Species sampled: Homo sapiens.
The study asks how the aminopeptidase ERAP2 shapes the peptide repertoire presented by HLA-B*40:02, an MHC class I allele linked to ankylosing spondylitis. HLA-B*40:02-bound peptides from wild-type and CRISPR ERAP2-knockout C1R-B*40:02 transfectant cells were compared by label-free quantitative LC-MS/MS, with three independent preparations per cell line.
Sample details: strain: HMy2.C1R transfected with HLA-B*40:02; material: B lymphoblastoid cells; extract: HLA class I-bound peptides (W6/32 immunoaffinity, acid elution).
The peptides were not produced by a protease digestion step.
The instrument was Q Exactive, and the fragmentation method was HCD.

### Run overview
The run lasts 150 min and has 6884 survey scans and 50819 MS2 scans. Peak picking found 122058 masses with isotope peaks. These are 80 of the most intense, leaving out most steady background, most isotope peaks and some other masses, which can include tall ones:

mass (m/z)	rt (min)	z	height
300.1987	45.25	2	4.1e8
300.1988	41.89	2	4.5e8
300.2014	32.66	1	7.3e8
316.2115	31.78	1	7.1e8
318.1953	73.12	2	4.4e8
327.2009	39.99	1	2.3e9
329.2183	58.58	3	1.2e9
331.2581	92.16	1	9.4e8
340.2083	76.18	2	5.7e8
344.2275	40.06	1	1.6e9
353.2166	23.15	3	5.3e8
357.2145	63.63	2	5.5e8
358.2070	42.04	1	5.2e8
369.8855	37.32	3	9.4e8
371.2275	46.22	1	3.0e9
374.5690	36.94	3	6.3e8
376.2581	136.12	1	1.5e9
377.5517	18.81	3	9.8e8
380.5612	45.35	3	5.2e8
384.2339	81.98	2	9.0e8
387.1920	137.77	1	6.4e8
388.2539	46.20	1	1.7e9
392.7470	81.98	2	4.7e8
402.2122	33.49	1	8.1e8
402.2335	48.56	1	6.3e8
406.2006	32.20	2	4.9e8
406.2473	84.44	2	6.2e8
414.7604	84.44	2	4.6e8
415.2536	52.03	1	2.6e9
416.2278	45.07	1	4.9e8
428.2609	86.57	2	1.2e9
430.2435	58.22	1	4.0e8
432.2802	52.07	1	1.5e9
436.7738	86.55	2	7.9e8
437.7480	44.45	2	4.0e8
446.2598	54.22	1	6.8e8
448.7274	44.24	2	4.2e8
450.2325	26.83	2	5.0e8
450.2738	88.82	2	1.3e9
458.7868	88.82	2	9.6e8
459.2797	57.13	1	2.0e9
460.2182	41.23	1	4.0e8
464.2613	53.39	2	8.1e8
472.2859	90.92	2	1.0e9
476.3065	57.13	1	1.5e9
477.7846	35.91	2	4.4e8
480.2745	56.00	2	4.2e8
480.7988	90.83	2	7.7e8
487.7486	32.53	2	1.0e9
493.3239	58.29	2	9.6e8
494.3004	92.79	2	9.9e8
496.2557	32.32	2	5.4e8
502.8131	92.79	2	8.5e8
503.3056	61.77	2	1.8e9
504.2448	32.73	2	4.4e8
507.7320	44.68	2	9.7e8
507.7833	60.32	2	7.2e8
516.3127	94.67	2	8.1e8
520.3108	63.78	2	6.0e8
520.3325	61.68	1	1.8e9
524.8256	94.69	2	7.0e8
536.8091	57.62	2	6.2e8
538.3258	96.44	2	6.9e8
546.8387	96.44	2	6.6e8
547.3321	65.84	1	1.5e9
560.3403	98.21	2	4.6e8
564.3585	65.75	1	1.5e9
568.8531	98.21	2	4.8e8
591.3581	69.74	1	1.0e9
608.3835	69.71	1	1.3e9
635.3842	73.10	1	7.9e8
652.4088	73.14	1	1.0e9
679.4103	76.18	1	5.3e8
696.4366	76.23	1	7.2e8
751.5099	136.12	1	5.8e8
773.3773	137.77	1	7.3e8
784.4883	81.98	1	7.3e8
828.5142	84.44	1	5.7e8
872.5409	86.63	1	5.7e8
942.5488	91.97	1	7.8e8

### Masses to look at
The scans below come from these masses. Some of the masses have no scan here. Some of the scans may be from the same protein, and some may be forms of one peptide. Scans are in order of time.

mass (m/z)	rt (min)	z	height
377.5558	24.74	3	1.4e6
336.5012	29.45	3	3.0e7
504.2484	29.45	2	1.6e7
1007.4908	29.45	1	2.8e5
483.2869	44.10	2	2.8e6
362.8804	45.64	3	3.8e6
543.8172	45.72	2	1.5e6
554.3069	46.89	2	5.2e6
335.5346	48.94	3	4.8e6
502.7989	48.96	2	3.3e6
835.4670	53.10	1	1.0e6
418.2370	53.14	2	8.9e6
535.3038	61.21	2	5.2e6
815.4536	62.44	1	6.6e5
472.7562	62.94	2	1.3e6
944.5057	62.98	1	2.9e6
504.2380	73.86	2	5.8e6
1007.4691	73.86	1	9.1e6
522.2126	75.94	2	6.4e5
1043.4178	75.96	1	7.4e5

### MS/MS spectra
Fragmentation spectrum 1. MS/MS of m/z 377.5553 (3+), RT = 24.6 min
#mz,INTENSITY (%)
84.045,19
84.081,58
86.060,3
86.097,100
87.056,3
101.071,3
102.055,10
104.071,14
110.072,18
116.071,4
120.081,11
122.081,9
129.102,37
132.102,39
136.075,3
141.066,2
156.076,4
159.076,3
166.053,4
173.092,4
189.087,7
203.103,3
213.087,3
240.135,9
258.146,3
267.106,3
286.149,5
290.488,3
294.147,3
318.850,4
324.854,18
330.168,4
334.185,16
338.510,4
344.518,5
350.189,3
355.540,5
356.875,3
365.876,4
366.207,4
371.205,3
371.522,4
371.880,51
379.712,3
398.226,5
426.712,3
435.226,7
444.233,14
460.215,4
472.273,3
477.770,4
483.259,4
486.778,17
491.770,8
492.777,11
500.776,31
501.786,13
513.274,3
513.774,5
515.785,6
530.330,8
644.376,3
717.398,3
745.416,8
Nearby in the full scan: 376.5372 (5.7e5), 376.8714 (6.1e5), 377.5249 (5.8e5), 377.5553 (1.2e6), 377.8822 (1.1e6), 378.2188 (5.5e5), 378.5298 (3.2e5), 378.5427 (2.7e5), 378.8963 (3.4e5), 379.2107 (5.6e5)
Peptide call: KEKTNERLL
P(correct): 0.99
From: Mediator of RNA polymerase II transcription subunit 11 (MED11, Q9P086)
Interpreted peaks:
84.045,immonium E-18
84.081,immonium K-17
86.097,immonium L/I
87.056,immonium N
102.055,immonium E
132.102,y1
240.135,b2-18
258.146,b2
371.880,precursor-17^3
435.226,b7-17^2
491.770,b8-17^2
492.777,y8-18^2
501.786,y8^2
530.330,y4
644.376,y5
745.416,y6

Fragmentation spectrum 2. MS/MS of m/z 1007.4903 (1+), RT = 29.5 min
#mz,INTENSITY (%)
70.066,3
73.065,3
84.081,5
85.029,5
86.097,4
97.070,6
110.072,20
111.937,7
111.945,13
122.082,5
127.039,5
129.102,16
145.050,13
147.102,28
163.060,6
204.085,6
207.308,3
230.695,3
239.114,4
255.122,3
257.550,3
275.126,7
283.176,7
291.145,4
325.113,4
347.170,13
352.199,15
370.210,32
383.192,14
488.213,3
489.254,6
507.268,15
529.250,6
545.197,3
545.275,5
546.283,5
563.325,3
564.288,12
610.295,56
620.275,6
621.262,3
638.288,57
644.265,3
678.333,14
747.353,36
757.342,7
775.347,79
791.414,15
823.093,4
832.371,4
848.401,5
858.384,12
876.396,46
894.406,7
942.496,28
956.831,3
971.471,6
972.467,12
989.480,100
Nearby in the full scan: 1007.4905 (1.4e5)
Peptide call: SELNGHHTL
P(correct): 0.99
From: Ubiquitin-associated protein 1 (UBAP1, Q9NZ09)
Interpreted peaks:
86.097,immonium L/I
110.072,immonium H
239.114,internal HT
275.126,internal HH
352.199,y3-18
370.210,y3
489.254,y4-18
507.268,y4
546.283,y5-18
564.288,y5
610.295,a6
620.275,b6-18
621.262,b6-17
638.288,b6
678.333,y6
747.353,a7
757.342,b7-18
775.347,b7
791.414,y7
848.401,a8
858.384,b8-18
876.396,b8
989.480,precursor-18

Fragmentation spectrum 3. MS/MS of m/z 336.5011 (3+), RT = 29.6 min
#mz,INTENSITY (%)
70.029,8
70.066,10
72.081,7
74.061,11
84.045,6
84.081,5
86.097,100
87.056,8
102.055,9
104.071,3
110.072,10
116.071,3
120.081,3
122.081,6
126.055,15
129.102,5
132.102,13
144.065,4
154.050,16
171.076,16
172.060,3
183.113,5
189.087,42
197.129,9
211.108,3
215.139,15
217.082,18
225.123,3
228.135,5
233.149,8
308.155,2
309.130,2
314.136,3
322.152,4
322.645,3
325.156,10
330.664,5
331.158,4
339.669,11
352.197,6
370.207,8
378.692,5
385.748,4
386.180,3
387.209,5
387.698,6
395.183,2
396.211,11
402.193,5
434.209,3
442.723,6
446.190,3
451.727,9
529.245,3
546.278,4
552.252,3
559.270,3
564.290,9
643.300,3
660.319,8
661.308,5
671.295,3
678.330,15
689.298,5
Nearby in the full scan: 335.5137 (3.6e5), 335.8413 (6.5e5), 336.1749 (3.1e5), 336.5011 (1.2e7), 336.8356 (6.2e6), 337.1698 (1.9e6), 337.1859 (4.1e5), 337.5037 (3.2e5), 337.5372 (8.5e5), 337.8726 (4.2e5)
Same neutral mass as scan 2, at another charge and at about the same time. Shared peaks include scan 2's y3, y5 and y6.
Peptide call: SELNGHHTL
P(correct): 0.99
From: Ubiquitin-associated protein 1 (UBAP1, Q9NZ09)
Interpreted peaks:
74.061,immonium T
84.045,immonium E-18
86.097,immonium L/I
87.056,immonium N
102.055,immonium E
110.072,immonium H
132.102,y1
189.087,a2
215.139,y2-18
217.082,b2
228.135,internal LN
233.149,y2
309.130,internal NGH
330.664,y6-18^2
331.158,y6-17^2
339.669,y6^2
352.197,y3-18
370.207,y3
387.209,y7-18^2
387.698,y7-17^2
396.211,y7^2
446.190,internal NGHH
451.727,y8-18^2
546.278,y5-18
564.290,y5
660.319,y6-18
661.308,y6-17
678.330,y6

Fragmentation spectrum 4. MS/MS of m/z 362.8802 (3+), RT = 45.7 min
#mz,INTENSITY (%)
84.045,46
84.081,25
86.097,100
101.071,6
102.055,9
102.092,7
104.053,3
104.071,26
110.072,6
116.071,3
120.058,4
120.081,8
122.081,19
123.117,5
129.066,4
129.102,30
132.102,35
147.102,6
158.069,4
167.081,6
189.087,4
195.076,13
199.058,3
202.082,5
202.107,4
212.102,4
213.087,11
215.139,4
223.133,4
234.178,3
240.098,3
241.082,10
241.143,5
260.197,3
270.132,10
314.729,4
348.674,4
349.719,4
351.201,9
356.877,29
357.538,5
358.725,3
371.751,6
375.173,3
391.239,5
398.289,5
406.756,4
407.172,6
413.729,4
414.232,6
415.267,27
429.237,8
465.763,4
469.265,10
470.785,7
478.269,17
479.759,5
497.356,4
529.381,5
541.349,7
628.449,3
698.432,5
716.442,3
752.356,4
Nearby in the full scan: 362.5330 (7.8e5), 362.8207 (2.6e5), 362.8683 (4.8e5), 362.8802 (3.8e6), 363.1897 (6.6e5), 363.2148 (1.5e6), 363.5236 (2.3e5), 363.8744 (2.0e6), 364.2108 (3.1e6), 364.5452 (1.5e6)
Peptide call: QESNVRLKL
P(correct): 0.99
From: Septin-11 (SEPTIN11, Q9NVA2) (or a close relative)
Interpreted peaks:
84.045,immonium E-18
84.081,immonium K-17
86.097,immonium L/I
101.071,a1
102.055,immonium E
132.102,y1
202.082,internal SN
240.098,b2-18
241.082,b2-17
260.197,y2
314.729,y5^2
348.674,b6-18^2
356.877,precursor-18^3
371.751,y6^2
398.289,internal RLK
406.756,y7-17^2
415.267,y7^2
469.265,b8-18^2
470.785,y8-18^2
478.269,b8^2
497.356,internal VRLK
529.381,y4
628.449,y5

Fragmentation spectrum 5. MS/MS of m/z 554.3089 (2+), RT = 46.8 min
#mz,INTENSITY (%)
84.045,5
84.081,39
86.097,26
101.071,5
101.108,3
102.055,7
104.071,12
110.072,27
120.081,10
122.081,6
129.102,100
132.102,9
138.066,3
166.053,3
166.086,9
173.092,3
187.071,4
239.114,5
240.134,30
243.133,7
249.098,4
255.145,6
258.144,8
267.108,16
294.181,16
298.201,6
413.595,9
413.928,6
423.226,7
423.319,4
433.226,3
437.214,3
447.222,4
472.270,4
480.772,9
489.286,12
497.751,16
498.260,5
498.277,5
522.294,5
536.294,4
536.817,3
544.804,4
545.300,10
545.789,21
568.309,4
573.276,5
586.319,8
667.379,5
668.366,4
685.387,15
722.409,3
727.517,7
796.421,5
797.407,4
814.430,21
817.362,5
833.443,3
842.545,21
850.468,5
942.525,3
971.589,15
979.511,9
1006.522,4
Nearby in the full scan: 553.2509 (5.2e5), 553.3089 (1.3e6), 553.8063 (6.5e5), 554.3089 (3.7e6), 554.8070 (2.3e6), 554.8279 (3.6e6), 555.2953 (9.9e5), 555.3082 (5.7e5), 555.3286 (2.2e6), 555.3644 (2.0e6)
Peptide call: KEQSIVEKF
P(correct): 0.99
From: N(6)-adenosine-methyltransferase catalytic subunit METTL3 (METTL3, Q86U44)
Interpreted peaks:
84.045,immonium E-18
84.081,immonium K-17
86.097,immonium L/I
101.071,immonium Q
101.108,a1
102.055,immonium E
120.081,immonium F
166.086,y1
240.134,b2-18
258.144,b2
294.181,y2
423.226,y3
522.294,y4
545.300,precursor-18^2
545.789,precursor-17^2
568.309,b5-18
586.319,b5
667.379,b6-18
668.366,b6-17
685.387,b6
722.409,y6
796.421,b7-18
797.407,b7-17
814.430,b7
833.443,y7-17
850.468,y7
942.525,b8
979.511,y8

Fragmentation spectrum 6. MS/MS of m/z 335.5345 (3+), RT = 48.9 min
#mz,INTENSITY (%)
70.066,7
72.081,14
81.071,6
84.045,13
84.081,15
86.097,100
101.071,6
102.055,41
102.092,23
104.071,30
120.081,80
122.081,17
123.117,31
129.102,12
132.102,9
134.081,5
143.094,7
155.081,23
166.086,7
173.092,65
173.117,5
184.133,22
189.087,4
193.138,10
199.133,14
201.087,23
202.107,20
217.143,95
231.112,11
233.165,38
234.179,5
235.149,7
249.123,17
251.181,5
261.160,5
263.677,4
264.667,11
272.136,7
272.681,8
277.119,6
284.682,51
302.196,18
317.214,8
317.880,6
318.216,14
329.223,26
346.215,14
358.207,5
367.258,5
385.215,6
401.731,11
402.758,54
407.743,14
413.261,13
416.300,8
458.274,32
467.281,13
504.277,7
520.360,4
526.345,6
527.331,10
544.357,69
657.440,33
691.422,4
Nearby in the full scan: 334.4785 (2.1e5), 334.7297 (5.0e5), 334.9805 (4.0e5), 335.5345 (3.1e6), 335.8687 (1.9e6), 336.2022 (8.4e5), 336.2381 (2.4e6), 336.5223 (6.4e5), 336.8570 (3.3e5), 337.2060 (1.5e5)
Peptide call: AEFLQRKL
P(correct): 0.98
From: Vacuolar protein sorting-associated protein 18 homolog (VPS18, Q9P253)
Interpreted peaks:
84.045,immonium E-18
84.081,immonium K-17
86.097,immonium L/I
101.071,immonium Q
102.055,immonium E
120.081,immonium F
132.102,y1
173.092,a2
201.087,b2
233.165,internal FL-28
249.123,internal EF-28
261.160,internal FL
272.681,y4^2
277.119,internal EF
329.223,y5^2
402.758,y6^2
413.261,internal QRK
416.300,y3
458.274,y7-18^2
467.281,y7^2
526.345,y4-18
527.331,y4-17
544.357,y4
657.440,y5

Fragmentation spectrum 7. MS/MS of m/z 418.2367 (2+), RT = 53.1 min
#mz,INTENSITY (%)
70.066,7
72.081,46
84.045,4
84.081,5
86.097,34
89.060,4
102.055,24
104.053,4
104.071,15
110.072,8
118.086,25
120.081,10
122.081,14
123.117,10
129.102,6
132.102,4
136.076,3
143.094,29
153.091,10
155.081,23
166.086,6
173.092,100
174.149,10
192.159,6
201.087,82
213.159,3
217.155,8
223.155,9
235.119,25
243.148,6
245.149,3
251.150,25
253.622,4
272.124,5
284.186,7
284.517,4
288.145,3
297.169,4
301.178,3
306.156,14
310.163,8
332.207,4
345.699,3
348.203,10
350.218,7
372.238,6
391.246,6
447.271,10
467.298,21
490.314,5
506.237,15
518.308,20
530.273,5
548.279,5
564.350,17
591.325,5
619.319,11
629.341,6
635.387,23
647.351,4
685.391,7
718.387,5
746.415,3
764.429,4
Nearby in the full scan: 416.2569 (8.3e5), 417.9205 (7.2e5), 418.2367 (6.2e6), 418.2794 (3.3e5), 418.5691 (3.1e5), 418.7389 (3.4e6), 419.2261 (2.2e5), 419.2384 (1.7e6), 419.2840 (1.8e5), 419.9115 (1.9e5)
Peptide call: AEAPHIVV
P(correct): 0.99
From: Eukaryotic initiation factor 4A-II (EIF4A2, Q14240)
Interpreted peaks:
70.066,immonium P
72.081,immonium V
84.045,immonium E-18
86.097,immonium L/I
102.055,immonium E
110.072,immonium H
118.086,y1
173.092,a2
201.087,b2
213.159,internal IV
217.155,y2
223.155,internal HI-28
235.119,internal PH
251.150,internal HI
253.622,b5^2
272.124,b3
306.156,internal APH
310.163,b6^2
348.203,internal PHI
350.218,internal HIV
447.271,internal PHIV
467.298,y4
506.237,b5
564.350,y5
591.325,a6
619.319,b6
635.387,y6
718.387,b7
746.415,y7-18
764.429,y7

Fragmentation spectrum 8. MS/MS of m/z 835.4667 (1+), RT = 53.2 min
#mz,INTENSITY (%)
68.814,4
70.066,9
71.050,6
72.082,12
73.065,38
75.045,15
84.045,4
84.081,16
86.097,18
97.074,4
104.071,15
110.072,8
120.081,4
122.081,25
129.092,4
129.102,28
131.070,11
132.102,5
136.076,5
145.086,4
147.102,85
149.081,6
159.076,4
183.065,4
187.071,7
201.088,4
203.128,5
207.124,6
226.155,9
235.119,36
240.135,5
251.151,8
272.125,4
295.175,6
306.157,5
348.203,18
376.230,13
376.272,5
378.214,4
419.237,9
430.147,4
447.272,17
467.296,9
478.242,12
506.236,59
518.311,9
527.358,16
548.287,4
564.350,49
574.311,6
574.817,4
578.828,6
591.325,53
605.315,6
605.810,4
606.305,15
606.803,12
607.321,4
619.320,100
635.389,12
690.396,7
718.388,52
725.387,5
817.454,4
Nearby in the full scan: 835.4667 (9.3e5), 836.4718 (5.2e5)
Same neutral mass as scan 7, at another charge and at about the same time. Recurring here: that scan's b2, b3, b5, b6, b7, y4, y5 and y6.
Peptide call: AEAPHIVV
P(correct): 0.99
From: Eukaryotic initiation factor 4A-II (EIF4A2, Q14240)
Interpreted peaks:
70.066,immonium P
72.082,immonium V
84.045,immonium E-18
86.097,immonium L/I
110.072,immonium H
201.088,b2
272.125,b3
306.157,internal APH
348.203,internal PHI
419.237,internal APHI
447.272,internal PHIV
467.296,y4
478.242,a5
506.236,b5
564.350,y5
591.325,a6
619.320,b6
635.389,y6
690.396,a7
718.388,b7
817.454,precursor-18

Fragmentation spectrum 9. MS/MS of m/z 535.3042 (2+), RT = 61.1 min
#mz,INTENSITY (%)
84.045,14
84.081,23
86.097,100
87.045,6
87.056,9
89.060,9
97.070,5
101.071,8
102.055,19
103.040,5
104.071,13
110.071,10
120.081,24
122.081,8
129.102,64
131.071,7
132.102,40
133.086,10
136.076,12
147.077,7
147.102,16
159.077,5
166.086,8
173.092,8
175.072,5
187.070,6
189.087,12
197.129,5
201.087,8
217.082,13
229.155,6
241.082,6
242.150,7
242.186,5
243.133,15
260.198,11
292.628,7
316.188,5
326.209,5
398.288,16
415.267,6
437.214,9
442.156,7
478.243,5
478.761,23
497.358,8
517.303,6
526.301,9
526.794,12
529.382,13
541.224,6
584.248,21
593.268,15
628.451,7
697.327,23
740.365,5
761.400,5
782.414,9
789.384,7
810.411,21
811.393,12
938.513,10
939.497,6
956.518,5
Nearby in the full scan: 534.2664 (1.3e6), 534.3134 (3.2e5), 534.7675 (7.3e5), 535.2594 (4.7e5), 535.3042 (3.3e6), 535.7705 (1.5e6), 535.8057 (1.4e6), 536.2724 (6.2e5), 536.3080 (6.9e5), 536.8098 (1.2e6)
Compared with scan 4, the neutral mass is about 17.02 Da lighter. Recurring here: that scan's y1, y2, y4, y5 and y7^2.
Peptide call: [-17.0265]-QESNVRLKL
P(correct): 0.99
From: Septin-11 (SEPTIN11, Q9NVA2) (or a close relative)
Interpreted peaks:
84.045,a1
84.081,immonium K-17
86.097,immonium L/I
87.056,immonium N
101.071,immonium Q
102.055,immonium E
132.102,y1
241.082,b2
242.186,y2-18
260.198,y2
398.288,internal RLK
415.267,y7^2
442.156,b4
497.358,internal VRLK
526.301,precursor-18^2
526.794,precursor-17^2
529.382,y4
541.224,b5
628.451,y5
697.327,b6
782.414,a7
810.411,b7
938.513,b8

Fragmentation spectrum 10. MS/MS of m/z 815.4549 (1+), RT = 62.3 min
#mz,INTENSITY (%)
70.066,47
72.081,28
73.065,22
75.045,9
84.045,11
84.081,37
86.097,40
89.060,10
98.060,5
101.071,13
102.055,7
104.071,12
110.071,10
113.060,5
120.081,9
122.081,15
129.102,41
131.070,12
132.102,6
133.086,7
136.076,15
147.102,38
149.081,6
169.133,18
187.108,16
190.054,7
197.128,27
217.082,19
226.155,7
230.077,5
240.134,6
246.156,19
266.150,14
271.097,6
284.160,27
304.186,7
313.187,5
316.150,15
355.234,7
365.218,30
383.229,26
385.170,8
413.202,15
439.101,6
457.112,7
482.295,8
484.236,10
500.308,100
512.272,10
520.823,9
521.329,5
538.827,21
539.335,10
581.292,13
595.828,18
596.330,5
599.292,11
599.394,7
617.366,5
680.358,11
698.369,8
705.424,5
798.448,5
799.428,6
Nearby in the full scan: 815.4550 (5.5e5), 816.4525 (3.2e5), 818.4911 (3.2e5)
Peptide call: SEVPVSVV
P(correct): 0.99
From: Pre-rRNA-processing protein TSR1 homolog (TSR1, Q2NL82)
Interpreted peaks:
70.066,immonium P
72.081,immonium V
84.045,immonium E-18
102.055,immonium E
217.082,b2
266.150,internal PVS-18
284.160,internal PVS
304.186,y3
316.150,b3
383.229,internal VPVS
413.202,b4
482.295,y5-18
500.308,y5
512.272,b5
581.292,b6-18
680.358,b7-18
698.369,b7

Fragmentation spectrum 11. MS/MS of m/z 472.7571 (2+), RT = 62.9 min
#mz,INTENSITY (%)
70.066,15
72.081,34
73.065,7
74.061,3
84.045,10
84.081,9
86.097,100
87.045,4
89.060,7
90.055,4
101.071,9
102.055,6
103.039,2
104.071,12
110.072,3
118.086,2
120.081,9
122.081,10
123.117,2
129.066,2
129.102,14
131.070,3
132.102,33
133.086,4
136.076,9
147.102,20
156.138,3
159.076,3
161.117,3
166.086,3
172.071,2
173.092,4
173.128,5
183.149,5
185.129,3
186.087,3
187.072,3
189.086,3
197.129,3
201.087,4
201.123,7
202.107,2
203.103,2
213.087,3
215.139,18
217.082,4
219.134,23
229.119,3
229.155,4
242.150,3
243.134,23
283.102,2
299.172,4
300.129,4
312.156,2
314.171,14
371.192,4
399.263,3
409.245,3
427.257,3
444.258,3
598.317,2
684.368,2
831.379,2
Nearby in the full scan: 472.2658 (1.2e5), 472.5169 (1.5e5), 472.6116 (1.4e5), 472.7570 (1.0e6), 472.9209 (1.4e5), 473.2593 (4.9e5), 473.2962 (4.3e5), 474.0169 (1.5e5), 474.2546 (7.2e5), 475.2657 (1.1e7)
Peptide call: IEAINGQSL
P(correct): 0.99
From: PDZ domain-containing protein GIPC1 (GIPC1, O14908)
Interpreted peaks:
84.045,immonium E-18
86.097,immonium L/I
101.071,immonium Q
102.055,immonium E
132.102,y1
172.071,internal NG
173.092,internal EA-28
185.129,internal AI
186.087,internal GQ
201.087,internal EA
201.123,y2-18
215.139,a2
219.134,y2
243.134,b2
299.172,internal AIN
300.129,internal NGQ
314.171,b3
399.263,a4
409.245,b4-18
427.257,b4
598.317,b6
684.368,y7-18

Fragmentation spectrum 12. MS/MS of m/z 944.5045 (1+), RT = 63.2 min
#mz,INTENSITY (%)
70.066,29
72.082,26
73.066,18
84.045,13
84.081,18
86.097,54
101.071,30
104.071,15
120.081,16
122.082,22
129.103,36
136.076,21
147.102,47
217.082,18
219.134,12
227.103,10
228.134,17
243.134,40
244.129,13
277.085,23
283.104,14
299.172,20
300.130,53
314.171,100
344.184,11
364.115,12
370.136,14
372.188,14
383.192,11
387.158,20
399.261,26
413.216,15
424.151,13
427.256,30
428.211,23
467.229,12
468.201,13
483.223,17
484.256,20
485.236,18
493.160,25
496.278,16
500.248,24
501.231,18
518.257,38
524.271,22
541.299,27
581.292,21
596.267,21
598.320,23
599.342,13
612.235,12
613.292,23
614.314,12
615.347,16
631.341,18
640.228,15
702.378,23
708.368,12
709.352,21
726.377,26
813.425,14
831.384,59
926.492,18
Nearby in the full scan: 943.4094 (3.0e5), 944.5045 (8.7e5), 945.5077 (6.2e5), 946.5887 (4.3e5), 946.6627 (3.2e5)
The same neutral mass as scan 11, at another charge and at about the same time. Shared peaks include that scan's b2, b3, b4, b6 and y2.
Peptide call: IEAINGQSL
P(correct): 0.99
From: PDZ domain-containing protein GIPC1 (GIPC1, O14908)
Interpreted peaks:
84.045,immonium E-18
86.097,immonium L/I
101.071,immonium Q
219.134,y2
243.134,b2
299.172,internal AIN
300.130,internal NGQ
314.171,b3
399.261,a4
413.216,internal INGQ
427.256,b4
428.211,internal EAIN
500.248,y5-18
501.231,y5-17
518.257,y5
524.271,b5-17
541.299,b5
581.292,b6-17
598.320,b6
614.314,y6-17
631.341,y6
702.378,y7
708.368,b7-18
709.352,b7-17
726.377,b7
926.492,precursor-18

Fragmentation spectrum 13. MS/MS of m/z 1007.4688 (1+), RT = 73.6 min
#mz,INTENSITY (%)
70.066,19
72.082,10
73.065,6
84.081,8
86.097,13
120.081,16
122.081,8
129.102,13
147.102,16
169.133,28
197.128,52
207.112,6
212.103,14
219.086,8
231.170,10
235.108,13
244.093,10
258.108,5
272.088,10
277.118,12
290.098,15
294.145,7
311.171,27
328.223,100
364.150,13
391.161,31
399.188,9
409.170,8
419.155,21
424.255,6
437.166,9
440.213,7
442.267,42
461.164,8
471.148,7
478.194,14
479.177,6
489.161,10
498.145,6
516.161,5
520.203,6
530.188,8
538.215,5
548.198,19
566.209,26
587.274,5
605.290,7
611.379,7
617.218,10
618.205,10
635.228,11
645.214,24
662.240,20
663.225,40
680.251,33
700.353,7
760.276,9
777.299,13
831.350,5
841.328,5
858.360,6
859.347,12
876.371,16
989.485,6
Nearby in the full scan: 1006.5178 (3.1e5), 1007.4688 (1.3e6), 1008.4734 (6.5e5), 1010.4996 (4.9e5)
Peptide call: SDSFENPVL
P(correct): 0.99
From: X-ray repair cross-complementing protein 6 (XRCC6, P12956)
Interpreted peaks:
70.066,immonium P
72.082,immonium V
86.097,immonium L/I
120.081,immonium F
169.133,internal PV-28
197.128,internal PV
207.112,internal SF-28
212.103,internal NP
231.170,y2
235.108,internal SF
244.093,internal EN
277.118,internal FE
290.098,b3
311.171,internal NPV
328.223,y3
364.150,internal SFE
391.161,internal FEN
409.170,a4
419.155,b4-18
424.255,y4-18
437.166,b4
440.213,internal ENPV
442.267,y4
478.194,internal SFEN
479.177,internal DSFE
538.215,a5
548.198,b5-18
566.209,b5
662.240,b6-18
663.225,b6-17
680.251,b6
760.276,b7-17
777.299,b7
858.360,b8-18
859.347,b8-17
876.371,b8

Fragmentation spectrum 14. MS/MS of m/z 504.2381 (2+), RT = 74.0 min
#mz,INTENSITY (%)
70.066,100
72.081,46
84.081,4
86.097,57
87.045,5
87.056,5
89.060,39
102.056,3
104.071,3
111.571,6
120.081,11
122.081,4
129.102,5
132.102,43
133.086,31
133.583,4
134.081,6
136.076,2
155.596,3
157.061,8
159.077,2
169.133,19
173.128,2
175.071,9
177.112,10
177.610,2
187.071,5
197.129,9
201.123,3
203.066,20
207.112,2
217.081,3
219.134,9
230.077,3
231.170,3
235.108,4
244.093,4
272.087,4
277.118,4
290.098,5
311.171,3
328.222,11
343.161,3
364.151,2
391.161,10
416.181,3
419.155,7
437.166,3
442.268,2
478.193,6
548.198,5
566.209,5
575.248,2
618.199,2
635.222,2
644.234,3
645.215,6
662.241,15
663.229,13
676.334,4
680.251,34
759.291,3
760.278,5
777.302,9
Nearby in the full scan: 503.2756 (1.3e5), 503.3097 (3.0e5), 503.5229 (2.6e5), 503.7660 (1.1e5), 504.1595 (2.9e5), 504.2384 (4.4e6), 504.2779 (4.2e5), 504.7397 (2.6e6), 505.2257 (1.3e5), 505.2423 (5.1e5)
The same neutral mass as scan 13, in a different charge state and at about the same time. Shared peaks include scan 13's b3, b4, b5, b6, b7, y2, y3 and y4.
Peptide call: SDSFENPVL
P(correct): 0.99
From: X-ray repair cross-complementing protein 6 (XRCC6, P12956)
Interpreted peaks:
70.066,immonium P
72.081,immonium V
86.097,immonium L/I
87.056,immonium N
102.056,immonium E
120.081,immonium F
132.102,y1
169.133,internal PV-28
175.071,a2
197.129,internal PV
203.066,b2
207.112,internal SF-28
231.170,y2
235.108,internal SF
244.093,internal EN
272.087,b3-18
277.118,internal FE
290.098,b3
311.171,internal NPV
328.222,y3
364.151,internal SFE
391.161,internal FEN
419.155,b4-18
437.166,b4
442.268,y4
478.193,internal SFEN
548.198,b5-18
566.209,b5
662.241,b6-18
663.229,b6-17
680.251,b6
759.291,b7-18
760.278,b7-17
777.302,b7

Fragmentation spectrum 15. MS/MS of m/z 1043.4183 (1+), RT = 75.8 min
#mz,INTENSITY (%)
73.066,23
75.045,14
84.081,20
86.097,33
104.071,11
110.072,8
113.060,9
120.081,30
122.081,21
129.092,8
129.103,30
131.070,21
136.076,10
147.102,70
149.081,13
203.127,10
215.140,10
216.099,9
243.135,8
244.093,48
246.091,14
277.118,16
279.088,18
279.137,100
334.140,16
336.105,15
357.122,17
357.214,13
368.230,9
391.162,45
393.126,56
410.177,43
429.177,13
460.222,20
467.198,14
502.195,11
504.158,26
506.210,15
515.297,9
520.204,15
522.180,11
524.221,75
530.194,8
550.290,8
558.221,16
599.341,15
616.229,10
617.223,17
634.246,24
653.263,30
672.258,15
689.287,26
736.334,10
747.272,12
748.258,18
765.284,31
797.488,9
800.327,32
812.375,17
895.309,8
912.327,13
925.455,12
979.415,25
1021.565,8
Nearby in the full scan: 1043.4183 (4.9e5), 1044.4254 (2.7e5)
Peptide call: NEFEGGMM[+15.9949]L
P(correct): 0.99
From: ATP-binding cassette sub-family F member 2 (ABCF2, Q9UG63)
Interpreted peaks:
86.097,immonium L/I
120.081,immonium F
215.140,y2-64
216.099,a2
244.093,b2
246.091,internal GGM
277.118,internal EF
279.137,y2
334.140,internal FEG
336.105,internal GMM[+15.9949]
391.162,b3
393.126,internal GGMM[+15.9949]
410.177,y3
460.222,y5-64
467.198,y4
502.195,b4-18
520.204,b4
524.221,y5
617.223,b6-17
634.246,b6
653.263,y6
736.334,y7-64
747.272,b7-18
748.258,b7-17
765.284,b7
800.327,y7
912.327,b8
979.415,precursor-64

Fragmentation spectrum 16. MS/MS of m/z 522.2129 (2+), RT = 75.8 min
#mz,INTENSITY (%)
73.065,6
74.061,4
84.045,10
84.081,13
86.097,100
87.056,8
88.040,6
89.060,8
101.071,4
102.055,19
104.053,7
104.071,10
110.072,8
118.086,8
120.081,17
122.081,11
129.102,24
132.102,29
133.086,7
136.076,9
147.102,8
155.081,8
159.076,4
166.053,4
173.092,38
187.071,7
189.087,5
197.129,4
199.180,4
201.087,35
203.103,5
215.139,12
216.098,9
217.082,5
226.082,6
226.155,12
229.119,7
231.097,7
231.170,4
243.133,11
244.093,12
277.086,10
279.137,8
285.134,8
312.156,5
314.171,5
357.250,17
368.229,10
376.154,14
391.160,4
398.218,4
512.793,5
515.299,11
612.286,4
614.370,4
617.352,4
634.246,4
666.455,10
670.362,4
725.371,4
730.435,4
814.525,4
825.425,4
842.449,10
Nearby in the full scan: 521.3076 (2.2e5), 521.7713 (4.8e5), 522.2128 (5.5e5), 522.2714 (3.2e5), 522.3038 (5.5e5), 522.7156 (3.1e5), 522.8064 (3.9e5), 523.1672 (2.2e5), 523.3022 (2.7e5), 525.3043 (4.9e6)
Same neutral mass as scan 15, at another charge and at about the same time. Recurring here: that scan's b2, b3, b6 and y2.
Peptide call: NEFEGGMM[+15.9949]L
P(correct): 0.90
Competing matches: NEFEGGM[+15.9949]ML, probability 0.05
The peaks do not settle the modification site.
From: ATP-binding cassette sub-family F member 2 (ABCF2, Q9UG63)
Interpreted peaks under the best match:
84.045,immonium E-18
86.097,immonium L/I
87.056,a1
102.055,immonium E
104.053,immonium M
120.081,immonium F
132.102,y1
215.139,y2-64
216.098,a2
226.082,b2-18
244.093,b2
279.137,y2
391.160,b3
634.246,b6
Likely co-fragmented peptide: AENNVFHLV (2+), giving y1 118.086, b2 201.087, y2 231.170, y3 368.229, y4 515.299, y5 614.370, y7 842.449

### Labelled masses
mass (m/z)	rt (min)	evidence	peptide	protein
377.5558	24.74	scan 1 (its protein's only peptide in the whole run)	KEKTNERLL	MED11 (rests on one peptide)
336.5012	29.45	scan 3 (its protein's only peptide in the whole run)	SELNGHHTL	UBAP1 (rests on one peptide)
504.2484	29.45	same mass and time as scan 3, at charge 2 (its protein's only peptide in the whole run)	SELNGHHTL	UBAP1 (rests on one peptide)
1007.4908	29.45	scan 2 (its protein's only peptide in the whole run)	SELNGHHTL	UBAP1 (rests on one peptide)
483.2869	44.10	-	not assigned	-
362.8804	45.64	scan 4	QESNVRLKL	SEPTIN11 (or a close relative)
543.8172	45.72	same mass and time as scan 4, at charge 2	QESNVRLKL	SEPTIN11 (or a close relative)
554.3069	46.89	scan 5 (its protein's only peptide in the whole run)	KEQSIVEKF	METTL3 (rests on one peptide)
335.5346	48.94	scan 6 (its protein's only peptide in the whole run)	AEFLQRKL	VPS18 (rests on one peptide)
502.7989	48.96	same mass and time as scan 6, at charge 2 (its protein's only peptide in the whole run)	AEFLQRKL	VPS18 (rests on one peptide)
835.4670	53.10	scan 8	AEAPHIVV	EIF4A2
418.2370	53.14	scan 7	AEAPHIVV	EIF4A2
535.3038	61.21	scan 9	[-17.0265]-QESNVRLKL	SEPTIN11 (or a close relative)
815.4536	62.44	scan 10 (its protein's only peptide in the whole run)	SEVPVSVV	TSR1 (rests on one peptide)
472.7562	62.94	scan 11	IEAINGQSL	GIPC1
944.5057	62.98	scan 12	IEAINGQSL	GIPC1
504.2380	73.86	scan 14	SDSFENPVL	XRCC6
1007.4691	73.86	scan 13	SDSFENPVL	XRCC6
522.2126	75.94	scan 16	NEFEGGMM[+15.9949]L (site uncertain)	ABCF2
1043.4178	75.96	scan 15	NEFEGGMM[+15.9949]L	ABCF2